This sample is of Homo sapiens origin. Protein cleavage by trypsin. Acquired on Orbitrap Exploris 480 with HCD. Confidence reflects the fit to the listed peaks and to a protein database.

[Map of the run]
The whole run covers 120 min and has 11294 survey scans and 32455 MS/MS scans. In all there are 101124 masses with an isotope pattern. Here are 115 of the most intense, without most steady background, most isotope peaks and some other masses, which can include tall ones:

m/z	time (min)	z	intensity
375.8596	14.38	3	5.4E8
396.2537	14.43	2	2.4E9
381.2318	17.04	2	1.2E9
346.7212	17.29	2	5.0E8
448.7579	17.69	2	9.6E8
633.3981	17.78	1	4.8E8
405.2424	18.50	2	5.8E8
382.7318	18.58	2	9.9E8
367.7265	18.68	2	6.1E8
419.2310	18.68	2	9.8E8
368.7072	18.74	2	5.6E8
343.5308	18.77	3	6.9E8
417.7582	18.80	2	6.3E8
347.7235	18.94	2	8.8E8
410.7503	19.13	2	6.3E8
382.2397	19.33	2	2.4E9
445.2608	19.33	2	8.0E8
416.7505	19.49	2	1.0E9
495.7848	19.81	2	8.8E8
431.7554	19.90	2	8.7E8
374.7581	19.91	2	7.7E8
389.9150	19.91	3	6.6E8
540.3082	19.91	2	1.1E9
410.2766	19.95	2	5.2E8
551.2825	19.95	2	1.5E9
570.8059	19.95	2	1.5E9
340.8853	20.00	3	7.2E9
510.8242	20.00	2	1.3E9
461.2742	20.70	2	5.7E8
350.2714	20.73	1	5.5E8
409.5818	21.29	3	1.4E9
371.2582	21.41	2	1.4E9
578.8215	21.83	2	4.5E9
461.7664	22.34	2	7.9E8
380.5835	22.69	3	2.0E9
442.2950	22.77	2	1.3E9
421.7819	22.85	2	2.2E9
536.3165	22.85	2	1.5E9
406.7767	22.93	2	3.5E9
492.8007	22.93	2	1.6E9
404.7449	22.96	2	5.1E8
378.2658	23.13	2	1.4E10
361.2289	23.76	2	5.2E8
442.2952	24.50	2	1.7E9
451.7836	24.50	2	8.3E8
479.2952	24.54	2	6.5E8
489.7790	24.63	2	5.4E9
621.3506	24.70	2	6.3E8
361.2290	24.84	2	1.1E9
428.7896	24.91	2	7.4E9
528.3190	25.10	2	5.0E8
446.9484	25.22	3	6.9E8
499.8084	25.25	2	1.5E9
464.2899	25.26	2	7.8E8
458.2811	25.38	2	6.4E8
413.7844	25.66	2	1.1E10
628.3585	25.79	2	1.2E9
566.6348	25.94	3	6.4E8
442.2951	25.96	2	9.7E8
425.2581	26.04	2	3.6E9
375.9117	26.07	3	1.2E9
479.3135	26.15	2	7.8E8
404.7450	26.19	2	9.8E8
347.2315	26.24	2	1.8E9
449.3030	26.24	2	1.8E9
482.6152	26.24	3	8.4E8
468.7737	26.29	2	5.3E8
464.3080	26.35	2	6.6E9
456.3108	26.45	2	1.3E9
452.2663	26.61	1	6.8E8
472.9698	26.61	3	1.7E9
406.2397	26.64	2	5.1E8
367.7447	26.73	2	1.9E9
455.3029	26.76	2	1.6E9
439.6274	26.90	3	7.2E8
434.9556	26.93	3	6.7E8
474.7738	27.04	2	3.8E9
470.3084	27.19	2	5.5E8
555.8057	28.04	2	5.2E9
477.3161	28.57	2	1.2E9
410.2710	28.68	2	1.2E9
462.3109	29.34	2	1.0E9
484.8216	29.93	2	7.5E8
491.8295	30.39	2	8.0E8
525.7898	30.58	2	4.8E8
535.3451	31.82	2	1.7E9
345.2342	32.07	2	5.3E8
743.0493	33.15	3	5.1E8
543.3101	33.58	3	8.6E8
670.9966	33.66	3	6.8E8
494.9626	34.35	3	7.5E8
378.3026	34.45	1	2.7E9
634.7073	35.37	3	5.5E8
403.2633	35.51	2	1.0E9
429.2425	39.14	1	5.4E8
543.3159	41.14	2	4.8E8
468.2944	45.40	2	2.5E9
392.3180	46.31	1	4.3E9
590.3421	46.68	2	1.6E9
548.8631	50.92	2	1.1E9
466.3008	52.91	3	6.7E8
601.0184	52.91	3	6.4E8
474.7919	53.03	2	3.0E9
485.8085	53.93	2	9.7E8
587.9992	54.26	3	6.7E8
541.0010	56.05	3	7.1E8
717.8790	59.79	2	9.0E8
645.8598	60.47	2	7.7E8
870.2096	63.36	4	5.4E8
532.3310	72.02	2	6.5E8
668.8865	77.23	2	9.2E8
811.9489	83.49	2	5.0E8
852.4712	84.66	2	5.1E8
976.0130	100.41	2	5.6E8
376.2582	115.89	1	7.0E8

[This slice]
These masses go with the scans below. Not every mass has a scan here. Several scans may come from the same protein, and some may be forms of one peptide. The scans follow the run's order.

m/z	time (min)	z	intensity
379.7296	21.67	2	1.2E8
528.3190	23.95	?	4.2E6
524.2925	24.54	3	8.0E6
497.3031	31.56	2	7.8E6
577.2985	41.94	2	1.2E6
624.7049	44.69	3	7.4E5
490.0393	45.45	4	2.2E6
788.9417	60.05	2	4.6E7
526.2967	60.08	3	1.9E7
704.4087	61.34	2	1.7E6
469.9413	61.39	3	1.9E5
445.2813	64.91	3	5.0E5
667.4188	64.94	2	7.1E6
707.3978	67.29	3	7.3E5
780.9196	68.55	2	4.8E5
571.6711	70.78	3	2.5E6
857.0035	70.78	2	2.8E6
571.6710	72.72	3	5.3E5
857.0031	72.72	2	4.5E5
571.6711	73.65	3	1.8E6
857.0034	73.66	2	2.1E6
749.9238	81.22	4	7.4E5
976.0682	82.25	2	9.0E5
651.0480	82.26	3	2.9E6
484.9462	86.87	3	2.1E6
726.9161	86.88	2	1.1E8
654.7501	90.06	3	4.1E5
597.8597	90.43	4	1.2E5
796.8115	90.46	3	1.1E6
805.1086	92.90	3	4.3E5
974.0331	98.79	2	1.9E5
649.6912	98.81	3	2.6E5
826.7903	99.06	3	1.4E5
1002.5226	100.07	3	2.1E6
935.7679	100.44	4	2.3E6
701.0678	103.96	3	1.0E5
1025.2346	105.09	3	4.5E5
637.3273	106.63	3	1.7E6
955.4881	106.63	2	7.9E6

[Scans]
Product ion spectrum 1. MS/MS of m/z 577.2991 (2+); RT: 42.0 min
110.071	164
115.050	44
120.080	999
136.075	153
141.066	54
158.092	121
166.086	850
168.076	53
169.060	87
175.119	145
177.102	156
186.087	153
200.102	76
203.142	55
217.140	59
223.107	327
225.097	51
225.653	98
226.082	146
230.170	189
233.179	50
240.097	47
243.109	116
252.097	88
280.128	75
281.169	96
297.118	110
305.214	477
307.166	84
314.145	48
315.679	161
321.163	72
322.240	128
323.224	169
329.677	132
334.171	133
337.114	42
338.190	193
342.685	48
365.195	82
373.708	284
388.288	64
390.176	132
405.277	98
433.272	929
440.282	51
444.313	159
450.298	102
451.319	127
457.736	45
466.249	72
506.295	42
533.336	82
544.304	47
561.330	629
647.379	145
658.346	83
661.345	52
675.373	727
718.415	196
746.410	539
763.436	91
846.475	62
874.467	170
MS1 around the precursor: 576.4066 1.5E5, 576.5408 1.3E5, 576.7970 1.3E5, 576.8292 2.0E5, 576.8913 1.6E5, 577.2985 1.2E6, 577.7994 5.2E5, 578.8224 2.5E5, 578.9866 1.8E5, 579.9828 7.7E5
Putative IDs:
1) (tmtpro)-QQNAQGGF (near certain)
Annotation: internal GG (115.05) | F immonium (120.08) | internal NA-CO (158.09) | y1 (166.09) | internal NA (186.09) | internal AQ (200.10) | y2 (223.11) | internal QN (243.11) | y3 (280.13) | intact tag (305.21) | internal QNA (314.15) | y4-H2O (390.18) | a1 (405.28) | b1 (433.27) | a2 (533.34) | b2-NH3 (544.30) | b2 (561.33) | a3 (647.38) | b3-NH3 (658.35) | b3 (675.37) | a4 (718.42) | b4 (746.41) | a5 (846.48) | b5 (874.47)

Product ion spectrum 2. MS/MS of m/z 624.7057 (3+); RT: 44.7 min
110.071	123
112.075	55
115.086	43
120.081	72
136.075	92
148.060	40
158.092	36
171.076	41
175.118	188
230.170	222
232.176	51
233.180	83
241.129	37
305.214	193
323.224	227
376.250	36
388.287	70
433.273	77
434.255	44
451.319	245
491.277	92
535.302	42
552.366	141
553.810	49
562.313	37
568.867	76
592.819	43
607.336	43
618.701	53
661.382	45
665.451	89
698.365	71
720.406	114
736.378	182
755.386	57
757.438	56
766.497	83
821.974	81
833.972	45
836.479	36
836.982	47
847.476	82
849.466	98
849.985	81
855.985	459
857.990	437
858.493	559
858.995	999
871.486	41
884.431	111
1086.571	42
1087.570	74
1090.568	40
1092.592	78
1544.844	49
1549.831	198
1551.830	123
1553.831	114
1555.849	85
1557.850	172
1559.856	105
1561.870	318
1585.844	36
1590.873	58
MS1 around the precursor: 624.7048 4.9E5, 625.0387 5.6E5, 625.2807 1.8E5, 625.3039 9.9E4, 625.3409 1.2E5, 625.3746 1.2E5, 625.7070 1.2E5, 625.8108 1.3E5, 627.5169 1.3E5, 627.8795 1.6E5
Putative IDs:
1) (tmtpro)-QSSEITRTITK(tmtpro) (very likely)
Annotation: intact tag (305.21) | b1 (433.27) | y1 (451.32) | y2 (552.37) | b7++ (553.81) | y7++ (568.87) | b3 (607.34) | precursor-H2O+++ (618.70) | y3 (665.45) | b4 (736.38) | y4 (766.50) | b5 (849.47)

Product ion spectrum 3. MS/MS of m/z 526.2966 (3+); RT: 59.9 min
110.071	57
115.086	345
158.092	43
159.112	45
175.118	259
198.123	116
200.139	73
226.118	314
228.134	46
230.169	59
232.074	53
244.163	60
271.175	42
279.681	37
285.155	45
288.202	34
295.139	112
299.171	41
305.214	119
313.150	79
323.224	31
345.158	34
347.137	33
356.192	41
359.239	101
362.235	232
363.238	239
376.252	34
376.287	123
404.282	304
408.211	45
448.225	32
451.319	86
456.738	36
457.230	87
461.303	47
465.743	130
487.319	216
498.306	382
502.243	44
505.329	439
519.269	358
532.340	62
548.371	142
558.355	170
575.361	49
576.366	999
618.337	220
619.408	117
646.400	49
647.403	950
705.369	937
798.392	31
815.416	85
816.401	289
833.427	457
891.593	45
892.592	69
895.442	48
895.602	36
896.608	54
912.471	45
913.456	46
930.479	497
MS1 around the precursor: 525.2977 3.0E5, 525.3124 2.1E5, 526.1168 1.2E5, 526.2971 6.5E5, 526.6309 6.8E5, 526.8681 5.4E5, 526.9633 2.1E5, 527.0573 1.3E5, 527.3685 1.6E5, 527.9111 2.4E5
Putative IDs:
1) (tmtpro)-VTAAPQSVC(cam)ALR (near certain)
Annotation: y1-NH3 (158.09) | y1 (175.12) | internal PQ-CO (198.12) | internal PQ (226.12) | internal C(cam)A (232.07) | y2-NH3 (271.18) | y2 (288.20) | internal PQS-H2O (295.14) | intact tag (305.21) | internal PQS (313.15) | internal C(cam)AL (345.16) | internal SVC(cam) (347.14) | y3 (359.24) | a1 (376.29) | b1 (404.28) | y7-H2O++ (408.21) | y8-H2O++ (456.74) | y8-NH3++ (457.23) | y8++ (465.74) | b2-H2O (487.32) | y4-NH3 (502.24) | b2 (505.33) | y4 (519.27) | a3 (548.37) | b3-H2O (558.36) | b3 (576.37) | y5 (618.34) | a4 (619.41) | b4 (647.40) | y6 (705.37) | y7-H2O (815.42) | y7-NH3 (816.40) | y7 (833.43) | y8-H2O (912.47) | y8-NH3 (913.46) | y8 (930.48)

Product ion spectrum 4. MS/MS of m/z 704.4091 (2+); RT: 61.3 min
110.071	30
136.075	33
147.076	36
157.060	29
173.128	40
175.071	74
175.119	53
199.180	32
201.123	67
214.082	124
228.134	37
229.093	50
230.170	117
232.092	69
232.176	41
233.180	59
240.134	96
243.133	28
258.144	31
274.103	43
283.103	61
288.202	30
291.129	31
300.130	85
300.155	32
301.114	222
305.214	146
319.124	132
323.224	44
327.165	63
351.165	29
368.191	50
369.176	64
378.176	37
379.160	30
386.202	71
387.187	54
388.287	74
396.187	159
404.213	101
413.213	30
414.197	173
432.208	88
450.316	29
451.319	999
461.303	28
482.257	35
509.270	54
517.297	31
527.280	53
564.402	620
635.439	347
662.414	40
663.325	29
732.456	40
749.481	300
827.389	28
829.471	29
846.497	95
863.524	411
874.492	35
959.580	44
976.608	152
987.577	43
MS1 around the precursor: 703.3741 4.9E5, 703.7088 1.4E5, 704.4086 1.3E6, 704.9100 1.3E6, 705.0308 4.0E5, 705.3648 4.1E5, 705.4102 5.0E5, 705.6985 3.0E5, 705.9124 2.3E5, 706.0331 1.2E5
Putative IDs:
1) SSGSLLNNAIK(tmtpro) (near certain)
Annotation: a2 (147.08) | b2-H2O (157.06) | internal SL-CO (173.13) | b2 (175.07) | internal SL (201.12) | b3-H2O (214.08) | internal LN (228.13) | internal NN (229.09) | b3 (232.09) | internal GSL-H2O (240.13) | internal GSL (258.14) | a4 (291.13) | internal NNA (300.13) | b4-H2O (301.11) | intact tag (305.21) | b4 (319.12) | a5 (404.21) | internal LNNA (413.21) | b5-H2O (414.20) | b5 (432.21) | y1 (451.32) | b6-H2O (527.28) | y2 (564.40) | y3 (635.44) | y4-NH3 (732.46) | y4 (749.48) | b9-NH3 (827.39) | y5-NH3 (846.50) | y5 (863.52) | y6-NH3 (959.58) | y6 (976.61)

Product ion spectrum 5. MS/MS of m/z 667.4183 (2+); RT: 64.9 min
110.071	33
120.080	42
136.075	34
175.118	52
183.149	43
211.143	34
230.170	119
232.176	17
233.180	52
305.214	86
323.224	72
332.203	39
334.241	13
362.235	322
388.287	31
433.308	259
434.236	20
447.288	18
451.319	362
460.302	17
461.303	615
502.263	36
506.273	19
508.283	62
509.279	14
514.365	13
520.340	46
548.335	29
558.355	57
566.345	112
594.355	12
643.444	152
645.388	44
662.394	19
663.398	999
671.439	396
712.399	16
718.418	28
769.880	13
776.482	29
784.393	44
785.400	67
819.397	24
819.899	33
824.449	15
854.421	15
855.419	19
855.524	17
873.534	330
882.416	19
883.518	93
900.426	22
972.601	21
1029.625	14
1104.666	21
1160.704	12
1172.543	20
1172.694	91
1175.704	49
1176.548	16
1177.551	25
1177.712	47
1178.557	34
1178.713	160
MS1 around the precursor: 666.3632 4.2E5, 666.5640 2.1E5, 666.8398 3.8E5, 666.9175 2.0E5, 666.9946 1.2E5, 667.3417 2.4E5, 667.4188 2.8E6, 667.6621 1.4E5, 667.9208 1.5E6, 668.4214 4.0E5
Putative IDs:
1) (tmtpro)-GVPIPN(deam)K(tmtpro) (near certain)
Annotation: internal PI-CO (183.15) | internal PI (211.14) | intact tag (305.21) | a1 (334.24) | b1 (362.24) | a2 (433.31) | y1 (451.32) | b2 (461.30) | y2-H2O (548.34) | b3 (558.36) | y2 (566.35) | a4 (643.44) | y3-H2O (645.39) | y3 (663.40) | b4 (671.44) | y4 (776.48) | a6 (855.52) | y5 (873.53) | b6 (883.52) | y6 (972.60)

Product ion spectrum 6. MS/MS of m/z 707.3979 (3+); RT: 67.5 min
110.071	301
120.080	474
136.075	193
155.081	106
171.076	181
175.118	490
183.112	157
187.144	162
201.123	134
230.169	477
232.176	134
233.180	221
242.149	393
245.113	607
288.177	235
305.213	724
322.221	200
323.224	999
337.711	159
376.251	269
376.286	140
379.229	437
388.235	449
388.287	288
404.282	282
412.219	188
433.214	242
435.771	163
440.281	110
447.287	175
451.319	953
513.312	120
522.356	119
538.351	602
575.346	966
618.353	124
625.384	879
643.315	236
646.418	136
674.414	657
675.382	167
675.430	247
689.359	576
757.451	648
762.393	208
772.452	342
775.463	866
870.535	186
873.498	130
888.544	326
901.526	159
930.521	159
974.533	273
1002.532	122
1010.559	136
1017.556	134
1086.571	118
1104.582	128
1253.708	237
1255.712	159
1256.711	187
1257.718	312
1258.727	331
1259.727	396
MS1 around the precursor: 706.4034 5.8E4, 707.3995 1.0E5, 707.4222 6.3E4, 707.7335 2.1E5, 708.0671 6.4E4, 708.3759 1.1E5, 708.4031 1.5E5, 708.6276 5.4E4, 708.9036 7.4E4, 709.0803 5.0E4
Putative IDs:
1) (tmtpro)-AAQVTIQSSGTFSSK(tmtpro) (near certain)
Annotation: F immonium (120.08) | intact tag (305.21) | b1 (376.25) | b2 (447.29) | y1 (451.32) | y2 (538.35) | b3 (575.35) | y3 (625.38) | a4 (646.42) | b4 (674.41) | b5-H2O (757.45) | y4 (772.45) | b5 (775.46) | b6-H2O (870.54) | y5 (873.50) | b6 (888.54) | y6 (930.52) | y7 (1017.56) | y8-H2O (1086.57) | y8 (1104.58)

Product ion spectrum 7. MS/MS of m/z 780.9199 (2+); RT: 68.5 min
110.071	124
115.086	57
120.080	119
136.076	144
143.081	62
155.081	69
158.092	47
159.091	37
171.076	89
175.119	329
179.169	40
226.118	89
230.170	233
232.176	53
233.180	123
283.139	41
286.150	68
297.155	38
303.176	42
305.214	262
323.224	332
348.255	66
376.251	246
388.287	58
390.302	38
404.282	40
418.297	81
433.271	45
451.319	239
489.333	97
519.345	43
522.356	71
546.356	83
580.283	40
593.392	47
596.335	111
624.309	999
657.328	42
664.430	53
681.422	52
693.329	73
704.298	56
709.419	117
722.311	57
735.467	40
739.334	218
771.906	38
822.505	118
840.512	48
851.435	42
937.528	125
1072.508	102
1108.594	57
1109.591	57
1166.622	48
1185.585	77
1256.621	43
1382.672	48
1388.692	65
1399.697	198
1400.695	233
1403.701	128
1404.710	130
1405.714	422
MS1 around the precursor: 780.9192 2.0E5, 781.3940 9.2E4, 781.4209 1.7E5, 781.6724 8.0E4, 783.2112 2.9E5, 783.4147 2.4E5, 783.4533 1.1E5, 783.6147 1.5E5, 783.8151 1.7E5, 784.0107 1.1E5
Putative IDs:
1) (tmtpro)-AIGYLN(deam)TGYQR (near certain)
Annotation: Y immonium (136.08) | y1-NH3 (158.09) | y1 (175.12) | y2-NH3 (286.15) | y2 (303.18) | intact tag (305.21) | a1 (348.26) | b1 (376.25) | b2 (489.33) | b3 (546.36) | y5 (624.31) | a4 (681.42) | b4 (709.42) | y6-NH3 (722.31) | y6 (739.33) | precursor-H2O++ (771.91) | b5 (822.51) | b6 (937.53) | y9 (1072.51) | y10 (1185.59)

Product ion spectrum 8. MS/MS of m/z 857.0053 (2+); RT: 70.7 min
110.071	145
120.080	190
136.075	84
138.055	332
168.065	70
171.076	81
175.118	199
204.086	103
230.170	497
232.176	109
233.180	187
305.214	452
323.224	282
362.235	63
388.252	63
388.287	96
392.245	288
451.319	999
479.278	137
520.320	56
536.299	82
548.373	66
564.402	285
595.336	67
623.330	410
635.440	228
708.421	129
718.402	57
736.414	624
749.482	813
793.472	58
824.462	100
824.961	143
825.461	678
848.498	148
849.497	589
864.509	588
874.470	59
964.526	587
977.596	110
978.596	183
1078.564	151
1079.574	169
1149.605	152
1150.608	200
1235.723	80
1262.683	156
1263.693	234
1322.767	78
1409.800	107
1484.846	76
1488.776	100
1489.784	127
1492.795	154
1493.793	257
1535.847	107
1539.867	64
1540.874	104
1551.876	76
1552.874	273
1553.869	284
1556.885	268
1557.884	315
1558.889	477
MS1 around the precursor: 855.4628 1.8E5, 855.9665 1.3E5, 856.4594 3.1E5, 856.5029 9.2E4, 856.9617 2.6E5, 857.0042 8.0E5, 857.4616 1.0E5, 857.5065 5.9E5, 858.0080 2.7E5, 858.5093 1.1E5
Compared with scan 4, the neutral mass is about 305.19 Da heavier. The peaks in common include scan 4's y1, y2, y3 and y4.
Putative IDs:
1) (tmtpro)-SSGSLLN(deam)NAIK(tmtpro) (near certain)
Annotation: intact tag (305.21) | b1 (392.25) | y1 (451.32) | b2 (479.28) | b3 (536.30) | y2 (564.40) | a4 (595.34) | b4 (623.33) | y3 (635.44) | a5 (708.42) | b5-H2O (718.40) | b5 (736.41) | y4 (749.48) | precursor-NH3++ (848.50) | b6 (849.50) | y5 (864.51) | b7 (964.53) | y6 (977.60) | b8 (1078.56) | b8 isotope (1079.57) | b9 (1149.61) | b9 isotope (1150.61) | b10 (1262.68) | b10 isotope (1263.69)

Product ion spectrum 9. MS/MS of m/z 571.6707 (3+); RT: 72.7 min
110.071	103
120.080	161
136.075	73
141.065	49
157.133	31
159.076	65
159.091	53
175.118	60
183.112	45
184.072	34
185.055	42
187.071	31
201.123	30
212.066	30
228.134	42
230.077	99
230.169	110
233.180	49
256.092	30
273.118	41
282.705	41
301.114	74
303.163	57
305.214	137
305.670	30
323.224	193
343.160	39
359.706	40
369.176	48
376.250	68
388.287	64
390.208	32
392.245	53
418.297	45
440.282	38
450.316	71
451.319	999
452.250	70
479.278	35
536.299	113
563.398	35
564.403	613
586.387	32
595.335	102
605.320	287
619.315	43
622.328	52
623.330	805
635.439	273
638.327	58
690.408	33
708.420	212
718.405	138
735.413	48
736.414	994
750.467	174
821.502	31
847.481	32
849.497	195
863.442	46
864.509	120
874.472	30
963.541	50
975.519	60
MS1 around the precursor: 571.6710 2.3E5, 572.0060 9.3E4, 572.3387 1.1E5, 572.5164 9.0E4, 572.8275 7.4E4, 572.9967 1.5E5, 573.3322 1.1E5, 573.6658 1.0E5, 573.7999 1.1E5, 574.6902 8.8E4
The same neutral mass as scan 8, at another charge, but 2 min later. A modification may sit on another residue here, which would move the fragments between the two sites. The peaks in common include that scan's b3, b4, b5, b6, y1, y2, y3 and y5.
Putative IDs:
1) (tmtpro)-SSGSLLNN(deam)AIK(tmtpro) (near certain)
Annotation: internal N(deam)A-CO (159.08) | internal SL-H2O (183.11) | internal N(deam)A (187.07) | internal SL (201.12) | internal LN (228.13) | internal NN(deam) (230.08) | y2++ (282.71) | internal NN(deam)A (301.11) | intact tag (305.21) | internal LNN(deam) (343.16) | b1 (392.25) | y1 (451.32) | b2 (479.28) | b3 (536.30) | y2 (564.40) | a4 (595.34) | b4-H2O (605.32) | b4 (623.33) | y3 (635.44) | a5 (708.42) | b5-H2O (718.41) | b5 (736.41) | y4 (750.47) | a6 (821.50) | y5-NH3 (847.48) | b6 (849.50) | y5 (864.51) | b7 (963.54)

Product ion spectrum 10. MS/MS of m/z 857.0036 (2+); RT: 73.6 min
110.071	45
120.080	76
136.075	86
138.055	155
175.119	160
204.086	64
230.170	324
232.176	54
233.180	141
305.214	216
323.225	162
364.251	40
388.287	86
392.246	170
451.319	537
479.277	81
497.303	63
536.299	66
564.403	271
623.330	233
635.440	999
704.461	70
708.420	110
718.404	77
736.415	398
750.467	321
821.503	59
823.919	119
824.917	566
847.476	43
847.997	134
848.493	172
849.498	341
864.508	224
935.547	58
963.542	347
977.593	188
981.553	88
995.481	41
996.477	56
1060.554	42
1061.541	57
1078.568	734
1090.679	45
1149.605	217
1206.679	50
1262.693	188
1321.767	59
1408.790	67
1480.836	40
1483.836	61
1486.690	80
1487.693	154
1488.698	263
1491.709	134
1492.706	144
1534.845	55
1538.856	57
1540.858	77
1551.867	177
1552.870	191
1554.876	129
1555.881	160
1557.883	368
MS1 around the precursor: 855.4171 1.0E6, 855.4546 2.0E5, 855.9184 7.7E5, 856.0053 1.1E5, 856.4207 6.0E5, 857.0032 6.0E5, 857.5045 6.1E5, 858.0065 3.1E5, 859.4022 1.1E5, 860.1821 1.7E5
The same neutral mass as scan 9, in a different charge state. The peaks in common include scan 9's b5, b6, b7, y1, y2, y3, y4 and y5.
Putative IDs:
1) (tmtpro)-SSGSLLNN(deam)AIK(tmtpro) (near certain)
Annotation: intact tag (305.21) | a1 (364.25) | b1 (392.25) | y1 (451.32) | b2 (479.28) | b3 (536.30) | y2 (564.40) | b4 (623.33) | y3 (635.44) | a5 (708.42) | b5-H2O (718.40) | b5 (736.42) | y4 (750.47) | a6 (821.50) | y5-NH3 (847.48) | precursor-H2O++ (848.00) | precursor-NH3++ (848.49) | b6 (849.50) | y5 (864.51) | a7 (935.55) | b7 (963.54) | y6 (977.59) | b8-H2O (1060.55) | b8-NH3 (1061.54) | b8 (1078.57) | y7 (1090.68) | b9 (1149.61) | b10 (1262.69) | y10 (1321.77)

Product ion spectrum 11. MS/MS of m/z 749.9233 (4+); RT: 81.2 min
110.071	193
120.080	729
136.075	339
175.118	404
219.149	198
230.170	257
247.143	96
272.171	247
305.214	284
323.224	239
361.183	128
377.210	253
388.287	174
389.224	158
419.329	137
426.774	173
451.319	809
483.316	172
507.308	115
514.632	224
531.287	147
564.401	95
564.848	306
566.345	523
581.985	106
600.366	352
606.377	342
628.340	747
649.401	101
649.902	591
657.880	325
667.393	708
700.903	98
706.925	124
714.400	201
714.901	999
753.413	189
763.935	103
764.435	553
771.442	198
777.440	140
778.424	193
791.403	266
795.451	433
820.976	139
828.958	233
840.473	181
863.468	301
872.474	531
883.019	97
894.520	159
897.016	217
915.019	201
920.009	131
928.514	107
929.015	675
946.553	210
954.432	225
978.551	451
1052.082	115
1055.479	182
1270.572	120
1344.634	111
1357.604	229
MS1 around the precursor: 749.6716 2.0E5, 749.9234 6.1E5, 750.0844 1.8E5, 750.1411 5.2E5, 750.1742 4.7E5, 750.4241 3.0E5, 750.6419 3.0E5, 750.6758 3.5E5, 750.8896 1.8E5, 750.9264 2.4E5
Putative IDs: no reliable match

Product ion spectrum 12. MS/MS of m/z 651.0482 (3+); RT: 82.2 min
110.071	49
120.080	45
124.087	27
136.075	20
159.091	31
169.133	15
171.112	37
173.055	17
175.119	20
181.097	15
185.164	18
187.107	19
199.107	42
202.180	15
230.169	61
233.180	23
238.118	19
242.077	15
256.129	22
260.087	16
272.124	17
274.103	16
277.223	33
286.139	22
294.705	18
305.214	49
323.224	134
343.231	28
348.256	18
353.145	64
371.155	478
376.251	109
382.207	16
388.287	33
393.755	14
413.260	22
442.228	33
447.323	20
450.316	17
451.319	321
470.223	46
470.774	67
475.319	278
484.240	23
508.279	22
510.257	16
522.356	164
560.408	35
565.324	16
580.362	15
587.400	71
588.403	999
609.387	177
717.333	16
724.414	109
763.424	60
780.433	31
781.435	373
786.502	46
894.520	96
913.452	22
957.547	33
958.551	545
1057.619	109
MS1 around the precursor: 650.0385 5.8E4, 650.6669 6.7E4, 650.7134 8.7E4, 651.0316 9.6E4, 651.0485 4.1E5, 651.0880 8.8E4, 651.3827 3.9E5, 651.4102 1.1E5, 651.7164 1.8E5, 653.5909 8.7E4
Putative IDs:
1) (tmtpro)-AVLPTGDVIGDSAK(tmtpro) (near certain)
Annotation: internal IG (171.11) | internal GD (173.06) | internal PT-H2O (181.10) | internal PT (199.11) | internal PTG-H2O (238.12) | internal GDS-H2O (242.08) | internal PTG (256.13) | internal GDS (260.09) | internal GDV (272.12) | internal TGD (274.10) | internal IGD (286.14) | intact tag (305.21) | a1 (348.26) | internal PTGD (371.16) | b1 (376.25) | a2 (447.32) | y1 (451.32) | internal PTGDV (470.22) | b2 (475.32) | y2 (522.36) | a3 (560.41) | b3 (588.40) | y3 (609.39) | y4 (724.41) | y5-H2O (763.42) | y5 (781.44) | b5 (786.50) | y6 (894.52) | b7 (958.55) | b8 (1057.62)

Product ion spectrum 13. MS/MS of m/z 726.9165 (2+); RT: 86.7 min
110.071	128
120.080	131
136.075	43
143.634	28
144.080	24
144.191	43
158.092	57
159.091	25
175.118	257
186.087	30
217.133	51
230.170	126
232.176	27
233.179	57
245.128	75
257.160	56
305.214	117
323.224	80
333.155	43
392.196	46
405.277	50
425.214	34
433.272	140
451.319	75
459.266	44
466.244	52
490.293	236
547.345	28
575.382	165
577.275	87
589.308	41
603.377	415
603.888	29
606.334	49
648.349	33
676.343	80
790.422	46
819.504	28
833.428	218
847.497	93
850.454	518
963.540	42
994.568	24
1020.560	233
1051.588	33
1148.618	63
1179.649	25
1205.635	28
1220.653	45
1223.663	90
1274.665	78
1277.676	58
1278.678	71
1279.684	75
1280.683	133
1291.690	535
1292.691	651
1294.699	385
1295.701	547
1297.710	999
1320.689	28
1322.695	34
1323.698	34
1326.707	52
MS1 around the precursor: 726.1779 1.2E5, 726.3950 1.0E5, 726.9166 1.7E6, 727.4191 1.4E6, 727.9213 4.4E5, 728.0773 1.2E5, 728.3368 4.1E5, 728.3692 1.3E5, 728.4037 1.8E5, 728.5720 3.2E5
Putative IDs:
1) (tmtpro)-QGIPFFGQVR (near certain)
Annotation: F immonium (120.08) | y1-NH3 (158.09) | y1 (175.12) | y2-NH3 (257.16) | intact tag (305.21) | internal FGQ (333.16) | internal PFF (392.20) | a1 (405.28) | b1 (433.27) | y4 (459.27) | b2 (490.29) | a3 (575.38) | internal PFFGQ (577.28) | y5-NH3 (589.31) | b3 (603.38) | y5 (606.33) | internal PFFGQV (676.34) | a5 (819.50) | y7-NH3 (833.43) | b5 (847.50) | y7 (850.45) | y8 (963.54) | b6 (994.57) | y9 (1020.56) | b7 (1051.59) | b8 (1179.65)

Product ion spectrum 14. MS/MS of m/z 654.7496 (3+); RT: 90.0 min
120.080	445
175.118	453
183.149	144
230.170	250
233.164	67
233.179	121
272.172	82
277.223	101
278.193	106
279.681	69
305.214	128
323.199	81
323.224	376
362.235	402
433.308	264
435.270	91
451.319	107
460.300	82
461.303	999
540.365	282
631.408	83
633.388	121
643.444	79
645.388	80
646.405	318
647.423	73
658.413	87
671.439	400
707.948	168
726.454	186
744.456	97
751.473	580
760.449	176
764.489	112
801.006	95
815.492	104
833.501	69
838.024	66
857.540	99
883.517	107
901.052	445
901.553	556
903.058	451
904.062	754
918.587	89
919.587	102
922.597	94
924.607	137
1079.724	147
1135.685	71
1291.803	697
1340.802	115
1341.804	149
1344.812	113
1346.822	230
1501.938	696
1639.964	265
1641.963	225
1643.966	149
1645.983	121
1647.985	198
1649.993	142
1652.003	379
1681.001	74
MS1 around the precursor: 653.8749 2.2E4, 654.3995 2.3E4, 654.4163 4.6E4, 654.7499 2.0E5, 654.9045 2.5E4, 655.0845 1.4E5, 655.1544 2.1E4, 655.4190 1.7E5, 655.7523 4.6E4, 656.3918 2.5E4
Against scan 5, this peptide measures about 628.40 Da heavier. The peaks in common include scan 5's b1, b2, b4 and b6. Shifted by that mass: that scan's y1 to 1079.72 (y6 here), y3 to 1291.80 (y8 here), y5 to 1501.94 (y10 here).
Putative IDs:
1) (tmtpro)-GVPIPN(deam)K(tmtpro)VIFIR (near certain)
Annotation: F immonium (120.08) | y1 (175.12) | intact tag (305.21) | b1 (362.24) | a2 (433.31) | y3 (435.27) | b2 (461.30) | y6++ (540.37) | a4 (643.44) | internal PN(deam)K(tmtpro) (645.39) | y8++ (646.41) | y5 (647.42) | b7++ (658.41) | b4 (671.44) | b8++ (707.95) | internal PN(deam)K(tmtpro)V (744.46) | y10++ (751.47) | b9++ (764.49) | y11++ (801.01) | b10++ (838.02) | internal PN(deam)K(tmtpro)VI (857.54) | b6 (883.52) | y6 (1079.72) | y8 (1291.80) | y10 (1501.94)

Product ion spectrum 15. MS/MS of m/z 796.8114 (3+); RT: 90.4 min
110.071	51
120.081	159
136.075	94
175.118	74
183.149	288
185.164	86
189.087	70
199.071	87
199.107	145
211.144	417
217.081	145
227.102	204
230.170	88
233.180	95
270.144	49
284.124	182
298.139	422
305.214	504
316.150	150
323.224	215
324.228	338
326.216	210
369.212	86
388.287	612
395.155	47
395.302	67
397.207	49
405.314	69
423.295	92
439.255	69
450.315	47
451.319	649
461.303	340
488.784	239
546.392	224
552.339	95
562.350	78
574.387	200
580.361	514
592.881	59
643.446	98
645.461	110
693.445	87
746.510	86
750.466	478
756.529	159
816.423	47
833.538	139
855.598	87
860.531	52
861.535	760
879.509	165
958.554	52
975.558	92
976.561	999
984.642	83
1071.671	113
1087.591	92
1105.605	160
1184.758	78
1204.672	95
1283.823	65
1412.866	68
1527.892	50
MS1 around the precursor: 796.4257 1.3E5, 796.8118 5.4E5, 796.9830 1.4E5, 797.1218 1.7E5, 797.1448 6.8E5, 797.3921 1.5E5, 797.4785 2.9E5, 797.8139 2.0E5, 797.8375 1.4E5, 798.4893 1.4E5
Putative IDs:
1) DTVIK(tmtpro)PLLVEPEGLEK(tmtpro) (near certain)
Annotation: internal PL-CO (183.15) | a2 (189.09) | b2-H2O (199.07) | internal EP-CO (199.11) | internal PL (211.14) | b2 (217.08) | internal EP (227.10) | internal PEG (284.12) | b3-H2O (298.14) | intact tag (305.21) | b3 (316.15) | internal PLL (324.23) | internal PEGL (397.21) | internal PLLV (423.30) | internal LVEP (439.26) | y1 (451.32) | y6++ (488.78) | internal IK(tmtpro) (546.39) | internal PLLVE (552.34) | y2-H2O (562.35) | y2 (580.36) | b8++ (592.88) | internal IK(tmtpro)P (643.45) | internal VIK(tmtpro) (645.46) | y3 (693.45) | internal TVIK(tmtpro) (746.51) | y4 (750.47) | internal IK(tmtpro)PL (756.53) | a5 (833.54) | b5 (861.54) | y5 (879.51) | y6-H2O (958.55) | y6 (976.56) | b7 (1071.67) | y7-H2O (1087.59) | y7 (1105.61) | b8 (1184.76) | y8 (1204.67) | b9 (1283.82) | b10 (1412.87) | y11 (1527.89)

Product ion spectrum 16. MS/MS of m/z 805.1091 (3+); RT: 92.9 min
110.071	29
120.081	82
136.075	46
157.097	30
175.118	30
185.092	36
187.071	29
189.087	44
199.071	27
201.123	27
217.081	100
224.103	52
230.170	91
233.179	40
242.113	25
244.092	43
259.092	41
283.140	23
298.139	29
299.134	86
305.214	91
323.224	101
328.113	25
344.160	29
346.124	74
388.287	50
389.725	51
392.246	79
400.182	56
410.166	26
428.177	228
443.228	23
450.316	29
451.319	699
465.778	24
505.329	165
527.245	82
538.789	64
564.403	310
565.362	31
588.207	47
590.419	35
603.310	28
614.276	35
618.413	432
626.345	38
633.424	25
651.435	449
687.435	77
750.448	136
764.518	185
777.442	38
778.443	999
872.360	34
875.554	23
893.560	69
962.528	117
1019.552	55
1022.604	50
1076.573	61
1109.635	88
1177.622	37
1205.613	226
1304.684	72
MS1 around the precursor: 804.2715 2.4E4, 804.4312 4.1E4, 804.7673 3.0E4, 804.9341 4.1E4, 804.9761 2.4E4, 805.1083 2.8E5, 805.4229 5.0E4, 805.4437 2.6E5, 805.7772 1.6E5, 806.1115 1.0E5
Putative IDs:
1) (tmtpro)-SLLC(cam)PSGGEVSEELSLK(tmtpro) (near certain)
Annotation: internal PS-CO (157.10) | internal PS (185.09) | internal GE (187.07) | internal SE-CO (189.09) | internal SE-H2O (199.07) | internal LS (201.12) | internal SE (217.08) | internal PSG-H2O (224.10) | internal PSG (242.11) | internal GGE (244.09) | internal EE (259.09) | internal PSGG (299.13) | intact tag (305.21) | internal SEE-H2O (328.11) | internal SEE (346.12) | b1 (392.25) | internal PSGGE (428.18) | y1 (451.32) | b2 (505.33) | internal PSGGEV (527.25) | y2 (564.40) | a3 (590.42) | b3 (618.41) | y3-H2O (633.42) | y3 (651.44) | a4 (750.45) | y4 (764.52) | b4 (778.44) | y5-H2O (875.55) | y5 (893.56) | b6 (962.53) | b7 (1019.55) | y6 (1022.60) | b8 (1076.57) | y7 (1109.64) | a9 (1177.62) | b9 (1205.61) | b10 (1304.68)

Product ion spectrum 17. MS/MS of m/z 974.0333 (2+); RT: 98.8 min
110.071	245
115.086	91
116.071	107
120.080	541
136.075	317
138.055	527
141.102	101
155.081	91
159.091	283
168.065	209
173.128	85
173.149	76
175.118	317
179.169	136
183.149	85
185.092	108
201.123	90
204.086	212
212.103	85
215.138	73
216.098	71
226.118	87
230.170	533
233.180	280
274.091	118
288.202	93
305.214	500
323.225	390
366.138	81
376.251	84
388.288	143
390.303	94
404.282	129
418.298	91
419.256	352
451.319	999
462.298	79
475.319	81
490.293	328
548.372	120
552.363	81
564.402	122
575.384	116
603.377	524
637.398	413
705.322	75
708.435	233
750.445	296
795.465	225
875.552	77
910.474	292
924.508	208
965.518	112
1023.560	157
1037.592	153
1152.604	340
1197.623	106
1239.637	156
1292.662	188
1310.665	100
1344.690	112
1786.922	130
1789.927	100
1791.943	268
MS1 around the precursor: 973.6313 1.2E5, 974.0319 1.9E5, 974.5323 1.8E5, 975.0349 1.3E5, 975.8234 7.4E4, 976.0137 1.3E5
Putative IDs:
1) (tmtpro)-NALFC(cam)LESAWK(tmtpro) (near certain)
Annotation: F immonium (120.08) | W immonium (159.09) | intact tag (305.21) | b1 (419.26) | y1 (451.32) | a2 (462.30) | b2 (490.29) | a3 (575.38) | b3 (603.38) | y2 (637.40) | y3 (708.44) | b4 (750.45) | y4 (795.47) | b5 (910.47) | y5 (924.51) | precursor-NH3++ (965.52) | b6 (1023.56) | y6 (1037.59) | b7 (1152.60) | y7 (1197.62) | b8 (1239.64) | b9-H2O (1292.66) | b9 (1310.67) | y8 (1344.69)

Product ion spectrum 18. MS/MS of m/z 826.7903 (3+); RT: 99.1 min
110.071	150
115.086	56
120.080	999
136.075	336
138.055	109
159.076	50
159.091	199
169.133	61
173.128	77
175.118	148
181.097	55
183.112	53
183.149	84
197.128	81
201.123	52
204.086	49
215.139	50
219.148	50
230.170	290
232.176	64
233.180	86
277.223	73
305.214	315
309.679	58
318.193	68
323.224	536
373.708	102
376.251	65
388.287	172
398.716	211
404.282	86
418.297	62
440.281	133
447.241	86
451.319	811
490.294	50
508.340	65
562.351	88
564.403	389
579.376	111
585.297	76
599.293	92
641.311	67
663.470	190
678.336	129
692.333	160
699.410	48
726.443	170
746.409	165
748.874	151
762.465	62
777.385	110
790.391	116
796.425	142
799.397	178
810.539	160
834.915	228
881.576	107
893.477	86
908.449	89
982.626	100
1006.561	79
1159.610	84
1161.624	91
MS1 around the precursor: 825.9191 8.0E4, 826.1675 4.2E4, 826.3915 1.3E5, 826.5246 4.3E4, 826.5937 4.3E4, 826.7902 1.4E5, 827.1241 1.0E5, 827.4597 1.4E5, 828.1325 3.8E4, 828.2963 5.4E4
Putative IDs:
1) (tmtpro)-YGRN(deam)QGN(deam)TWLTAFVLK(tmtpro) (likely)
2) (tmtpro)-YGRN(deam)Q(deam)GNTWLTAFVLK(tmtpro) (long shot)
Annotation under the best match: F immonium (120.08) | Y immonium (136.08) | W immonium (159.09) | internal LT-H2O (197.13) | internal LT (215.14) | intact tag (305.21) | b4++ (398.72) | a1 (440.28) | y1 (451.32) | y2 (564.40) | b8++ (599.29) | y3 (663.47) | b9++ (692.33) | b10++ (748.87) | b11-H2O++ (790.39) | b4 (796.43) | b11++ (799.40) | y4 (810.54) | b12++ (834.92) | y5 (881.58) | b13++ (908.45) | y6 (982.63)

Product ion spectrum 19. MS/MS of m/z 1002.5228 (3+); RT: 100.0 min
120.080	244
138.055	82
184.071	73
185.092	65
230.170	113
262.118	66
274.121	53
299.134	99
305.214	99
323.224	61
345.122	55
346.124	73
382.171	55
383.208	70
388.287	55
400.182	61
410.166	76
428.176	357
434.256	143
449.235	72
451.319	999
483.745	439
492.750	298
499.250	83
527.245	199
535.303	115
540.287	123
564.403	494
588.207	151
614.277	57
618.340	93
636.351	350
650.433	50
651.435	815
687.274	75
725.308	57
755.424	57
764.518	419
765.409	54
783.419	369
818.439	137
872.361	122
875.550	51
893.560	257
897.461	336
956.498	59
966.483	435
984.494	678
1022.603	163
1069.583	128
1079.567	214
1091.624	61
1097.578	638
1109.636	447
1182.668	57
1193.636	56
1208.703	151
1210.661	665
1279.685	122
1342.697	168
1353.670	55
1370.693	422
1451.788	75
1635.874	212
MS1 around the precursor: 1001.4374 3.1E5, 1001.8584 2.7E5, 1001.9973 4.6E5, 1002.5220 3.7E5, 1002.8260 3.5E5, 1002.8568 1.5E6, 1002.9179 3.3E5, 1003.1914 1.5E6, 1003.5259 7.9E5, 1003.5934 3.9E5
Compared with scan 16, this peptide measures about 592.24 Da heavier. Shared peaks include scan 16's y1, y2, y3, y4, y5, y6 and y7. Shifted by that mass: that scan's b1 to 984.49 (b6 here), b2 to 1097.58 (b7 here), b3 to 1210.66 (b8 here), b4 to 1370.69 (b9 here).
Putative IDs:
1) (tmtpro)-ETTFNSLLC(cam)PSGGEVSEELSLK(tmtpro) (near certain)
Annotation: F immonium (120.08) | internal PS (185.09) | internal FN (262.12) | internal LC(cam) (274.12) | internal PSGG (299.13) | intact tag (305.21) | internal C(cam)PS (345.12) | internal SEE (346.12) | internal PSGGE (428.18) | b1 (434.26) | y1 (451.32) | internal PSGGEV (527.25) | b2 (535.30) | y2 (564.40) | b3-H2O (618.34) | b3 (636.35) | y3 (651.44) | a4 (755.42) | y4 (764.52) | b4-H2O (765.41) | b4 (783.42) | y13++ (818.44) | y5-H2O (875.55) | y5 (893.56) | b5 (897.46) | a6 (956.50) | b6-H2O (966.48) | b6 (984.49) | y6 (1022.60) | a7 (1069.58) | b7-H2O (1079.57) | y7-H2O (1091.62) | b7 (1097.58) | y7 (1109.64) | a8 (1182.67) | b8-NH3 (1193.64) | y8 (1208.70) | b8 (1210.66) | a9 (1342.70) | b9-NH3 (1353.67) | b9 (1370.69) | y11 (1451.79) | y13 (1635.87)

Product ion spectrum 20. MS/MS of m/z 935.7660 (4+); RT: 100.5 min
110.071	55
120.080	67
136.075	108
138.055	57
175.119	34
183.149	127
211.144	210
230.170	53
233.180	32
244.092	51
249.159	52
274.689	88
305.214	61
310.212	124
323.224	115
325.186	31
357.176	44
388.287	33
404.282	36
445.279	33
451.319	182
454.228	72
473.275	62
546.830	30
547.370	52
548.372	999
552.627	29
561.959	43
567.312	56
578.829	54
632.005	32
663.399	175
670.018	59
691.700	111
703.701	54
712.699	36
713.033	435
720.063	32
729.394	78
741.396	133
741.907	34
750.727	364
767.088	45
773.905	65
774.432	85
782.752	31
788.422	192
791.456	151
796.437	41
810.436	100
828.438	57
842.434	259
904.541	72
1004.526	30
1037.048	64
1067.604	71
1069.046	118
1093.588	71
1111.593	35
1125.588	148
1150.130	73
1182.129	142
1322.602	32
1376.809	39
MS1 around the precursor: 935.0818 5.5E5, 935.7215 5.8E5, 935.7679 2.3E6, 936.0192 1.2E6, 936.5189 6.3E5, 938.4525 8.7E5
Putative IDs:
1) (tmtpro)-FRVVSM(ox)DENFHPLNELIPLVYIQDPK(tmtpro) picked at isotope +2 (likely)
2) (tmtpro)-FRVVSMDENFHP(ox)LNELIPLVYIQDPK(tmtpro) picked at isotope +2 (long shot)
Annotation under the best match: H immonium (110.07) | F immonium (120.08) | Y immonium (136.08) | y2++ (274.69) | intact tag (305.21) | internal PLV (310.21) | internal PLN (325.19) | internal LNE (357.18) | y1 (451.32) | internal PLNE (454.23) | internal PLVY (473.28) | y2 (548.37) | internal PLNEL (567.31) | y3 (663.40) | y4-NH3 (774.43) | y4 (791.46) | y5 (904.54) | y6 (1067.60) | y9 (1376.81)

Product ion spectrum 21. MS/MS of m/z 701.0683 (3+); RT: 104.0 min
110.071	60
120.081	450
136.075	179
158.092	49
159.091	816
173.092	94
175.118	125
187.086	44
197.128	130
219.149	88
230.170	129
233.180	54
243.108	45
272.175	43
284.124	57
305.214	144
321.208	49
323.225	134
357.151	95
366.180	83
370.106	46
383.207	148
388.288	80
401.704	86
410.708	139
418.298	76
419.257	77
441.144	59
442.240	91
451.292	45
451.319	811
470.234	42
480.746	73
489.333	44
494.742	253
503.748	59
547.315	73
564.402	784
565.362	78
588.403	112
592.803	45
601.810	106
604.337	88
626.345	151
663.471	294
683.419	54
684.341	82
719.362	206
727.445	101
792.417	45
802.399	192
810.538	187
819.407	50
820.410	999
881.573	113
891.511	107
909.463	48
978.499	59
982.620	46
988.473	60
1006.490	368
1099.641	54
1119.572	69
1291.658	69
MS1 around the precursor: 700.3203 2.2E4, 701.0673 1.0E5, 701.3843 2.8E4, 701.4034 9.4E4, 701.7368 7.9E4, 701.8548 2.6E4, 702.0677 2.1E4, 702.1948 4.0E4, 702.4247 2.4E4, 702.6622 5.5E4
Putative IDs:
1) (tmtpro)-NQGN(deam)TWLTAFVLK(tmtpro) (near certain)
Annotation: F immonium (120.08) | W immonium (159.09) | internal TA (173.09) | intact tag (305.21) | b1 (419.26) | y1 (451.32) | b2 (547.32) | y2 (564.40) | b3 (604.34) | y3 (663.47) | b4 (719.36) | a5 (792.42) | b5-H2O (802.40) | y4 (810.54) | b5 (820.41) | y5 (881.57) | a6 (978.50) | y6 (982.62) | b6-H2O (988.47) | b6 (1006.49) | b7 (1119.57) | b9 (1291.66)

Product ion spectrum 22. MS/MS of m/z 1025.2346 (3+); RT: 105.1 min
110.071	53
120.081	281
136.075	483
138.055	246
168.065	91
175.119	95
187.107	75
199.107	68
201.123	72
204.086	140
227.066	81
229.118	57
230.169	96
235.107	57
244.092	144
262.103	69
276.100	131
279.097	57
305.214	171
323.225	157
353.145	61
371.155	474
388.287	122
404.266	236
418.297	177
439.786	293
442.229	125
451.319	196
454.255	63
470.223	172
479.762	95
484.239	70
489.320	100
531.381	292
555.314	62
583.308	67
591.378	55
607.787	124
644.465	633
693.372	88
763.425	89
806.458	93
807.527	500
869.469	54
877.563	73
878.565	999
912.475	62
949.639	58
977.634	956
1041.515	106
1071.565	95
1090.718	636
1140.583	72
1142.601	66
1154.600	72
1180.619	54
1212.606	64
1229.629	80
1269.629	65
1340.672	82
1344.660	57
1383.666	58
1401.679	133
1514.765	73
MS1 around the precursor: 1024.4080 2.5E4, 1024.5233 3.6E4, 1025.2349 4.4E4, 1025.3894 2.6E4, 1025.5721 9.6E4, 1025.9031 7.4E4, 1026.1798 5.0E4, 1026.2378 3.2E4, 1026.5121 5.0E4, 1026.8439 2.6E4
Putative IDs:
1) (tmtpro)-LLIYAVLPTGDVIGDSAK(tmtpro)YDVEN (near certain)
Annotation: Y immonium (136.08) | internal PT (199.11) | internal VE-CO (201.12) | internal VE (229.12) | internal YA (235.11) | y2-H2O (244.09) | y2 (262.10) | internal YD (279.10) | intact tag (305.21) | internal PTGD (371.16) | b1 (418.30) | internal PTGDV (470.22) | b2 (531.38) | internal PTGDVI (583.31) | internal SAK(tmtpro) (591.38) | b3 (644.47) | b4 (807.53) | b5 (878.57) | a6 (949.64) | b6 (977.63) | y6 (1071.57) | b7 (1090.72) | y7 (1142.60) | y8-NH3 (1212.61) | y8 (1229.63) | y9 (1344.66) | y10-H2O (1383.67) | y10 (1401.68) | y11 (1514.77)

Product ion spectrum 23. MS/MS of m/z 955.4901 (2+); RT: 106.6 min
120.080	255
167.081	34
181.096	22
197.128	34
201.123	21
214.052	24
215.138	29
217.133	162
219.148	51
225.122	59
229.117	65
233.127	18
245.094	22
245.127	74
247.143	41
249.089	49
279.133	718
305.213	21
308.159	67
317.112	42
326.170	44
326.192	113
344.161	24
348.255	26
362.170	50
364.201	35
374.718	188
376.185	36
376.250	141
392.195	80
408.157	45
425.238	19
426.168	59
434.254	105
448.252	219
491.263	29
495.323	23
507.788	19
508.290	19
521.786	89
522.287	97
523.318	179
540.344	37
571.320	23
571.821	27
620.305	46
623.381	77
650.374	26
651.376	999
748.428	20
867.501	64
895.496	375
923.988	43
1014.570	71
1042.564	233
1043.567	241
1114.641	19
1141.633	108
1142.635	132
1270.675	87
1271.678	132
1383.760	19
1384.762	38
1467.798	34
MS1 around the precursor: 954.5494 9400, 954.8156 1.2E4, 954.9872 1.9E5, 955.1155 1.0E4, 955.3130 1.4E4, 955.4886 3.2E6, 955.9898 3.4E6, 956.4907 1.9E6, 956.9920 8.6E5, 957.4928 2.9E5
Putative IDs:
1) (tmtpro)-AFQPFFVELTM(ox)PY (near certain)
Annotation: F immonium (120.08) | internal LT-H2O (197.13) | internal VE-CO (201.12) | internal LT (215.14) | internal PF-CO (217.13) | internal FV-CO (219.15) | internal VE (229.12) | internal M(ox)P (245.09) | internal PF (245.13) | internal FV (247.14) | internal TM(ox) (249.09) | y2 (279.13) | intact tag (305.21) | a1 (348.26) | y3-CH4SO (362.17) | internal FVE (376.19) | b1 (376.25) | internal PFF (392.20) | y3-H2O (408.16) | y3 (426.17) | internal PFFV (491.26) | a2 (495.32) | b2 (523.32) | internal PFFVE (620.31) | a3 (623.38) | b3 (651.38) | b4 (748.43) | a5 (867.50) | b5 (895.50) | a6 (1014.57) | b6 (1042.56) | b6 isotope (1043.57) | b7 (1141.63) | b7 isotope (1142.64) | b8 (1270.68) | b8 isotope (1271.68) | b9 (1383.76)

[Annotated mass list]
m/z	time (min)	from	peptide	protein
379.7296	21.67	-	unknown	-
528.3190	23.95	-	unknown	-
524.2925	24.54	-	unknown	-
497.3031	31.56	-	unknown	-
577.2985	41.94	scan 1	(tmtpro)-QQNAQGGF	A2M (or a close relative)
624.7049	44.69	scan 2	(tmtpro)-QSSEITRTITK(tmtpro)	A2M
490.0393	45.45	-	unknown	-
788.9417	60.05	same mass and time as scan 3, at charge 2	(tmtpro)-VTAAPQSVC(cam)ALR	A2M
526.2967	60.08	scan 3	(tmtpro)-VTAAPQSVC(cam)ALR	A2M
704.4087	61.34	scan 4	SSGSLLNNAIK(tmtpro)	A2M (or a close relative)
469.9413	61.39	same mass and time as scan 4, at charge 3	SSGSLLNNAIK(tmtpro)	A2M (or a close relative)
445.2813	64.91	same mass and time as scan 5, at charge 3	(tmtpro)-GVPIPN(deam)K(tmtpro)	A2M (or a close relative)
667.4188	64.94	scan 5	(tmtpro)-GVPIPN(deam)K(tmtpro)	A2M (or a close relative)
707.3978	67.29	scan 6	(tmtpro)-AAQVTIQSSGTFSSK(tmtpro)	A2M
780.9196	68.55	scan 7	(tmtpro)-AIGYLN(deam)TGYQR	A2M
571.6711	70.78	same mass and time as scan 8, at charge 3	(tmtpro)-SSGSLLN(deam)NAIK(tmtpro)	A2M (or a close relative)
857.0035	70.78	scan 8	(tmtpro)-SSGSLLN(deam)NAIK(tmtpro)	A2M (or a close relative)
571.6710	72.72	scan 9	(tmtpro)-SSGSLLNN(deam)AIK(tmtpro)	A2M (or a close relative)
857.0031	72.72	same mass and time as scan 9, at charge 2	(tmtpro)-SSGSLLNN(deam)AIK(tmtpro)	A2M (or a close relative)
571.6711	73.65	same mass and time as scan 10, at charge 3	(tmtpro)-SSGSLLNN(deam)AIK(tmtpro)	A2M (or a close relative)
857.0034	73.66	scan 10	(tmtpro)-SSGSLLNN(deam)AIK(tmtpro)	A2M (or a close relative)
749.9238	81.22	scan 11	unknown	-
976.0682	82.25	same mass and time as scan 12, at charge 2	(tmtpro)-AVLPTGDVIGDSAK(tmtpro)	A2M
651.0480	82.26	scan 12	(tmtpro)-AVLPTGDVIGDSAK(tmtpro)	A2M
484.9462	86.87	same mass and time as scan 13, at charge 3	(tmtpro)-QGIPFFGQVR	A2M
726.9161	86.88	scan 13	(tmtpro)-QGIPFFGQVR	A2M
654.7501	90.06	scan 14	(tmtpro)-GVPIPN(deam)K(tmtpro)VIFIR	A2M
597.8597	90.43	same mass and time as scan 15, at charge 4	DTVIK(tmtpro)PLLVEPEGLEK(tmtpro)	A2M
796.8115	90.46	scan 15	DTVIK(tmtpro)PLLVEPEGLEK(tmtpro)	A2M
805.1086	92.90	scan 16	(tmtpro)-SLLC(cam)PSGGEVSEELSLK(tmtpro)	A2M
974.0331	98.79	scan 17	(tmtpro)-NALFC(cam)LESAWK(tmtpro)	A2M
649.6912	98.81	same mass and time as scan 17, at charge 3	(tmtpro)-NALFC(cam)LESAWK(tmtpro)	A2M
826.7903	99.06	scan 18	(tmtpro)-YGRN(deam)QGN(deam)TWLTAFVLK(tmtpro) (site uncertain)	A2M (or a close relative)
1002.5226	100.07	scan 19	(tmtpro)-ETTFNSLLC(cam)PSGGEVSEELSLK(tmtpro)	A2M
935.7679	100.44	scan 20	(tmtpro)-FRVVSM(ox)DENFHPLNELIPLVYIQDPK(tmtpro) picked at isotope +2 (uncertain)	A2M, if the peptide is right
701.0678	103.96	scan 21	(tmtpro)-NQGN(deam)TWLTAFVLK(tmtpro)	A2M (or a close relative)
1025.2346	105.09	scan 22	(tmtpro)-LLIYAVLPTGDVIGDSAK(tmtpro)YDVEN	A2M
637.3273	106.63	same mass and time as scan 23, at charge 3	(tmtpro)-AFQPFFVELTM(ox)PY	A2M (or a close relative)
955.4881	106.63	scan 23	(tmtpro)-AFQPFFVELTM(ox)PY	A2M (or a close relative)

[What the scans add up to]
- Scans 1, 2, 3, 4, 5, 6, 7, 8, 9, 10, 12, 13, 14, 15, 16, 17, 18, 19, 21, 22 and 23: 18 peptides of Alpha-2-macroglobulin (A2M, P01023). These scans cover residues 339-349, 361-370, 376-387, 540-562, 587-598, 788-800, 897-934, 1004-1014, 1032-1047, 1082-1092, 1123-1133, 1241-1248 and 1275-1289 of its 1474 residues. 6 of the peptides could also come from a close relative. Scan 20 may belong here too.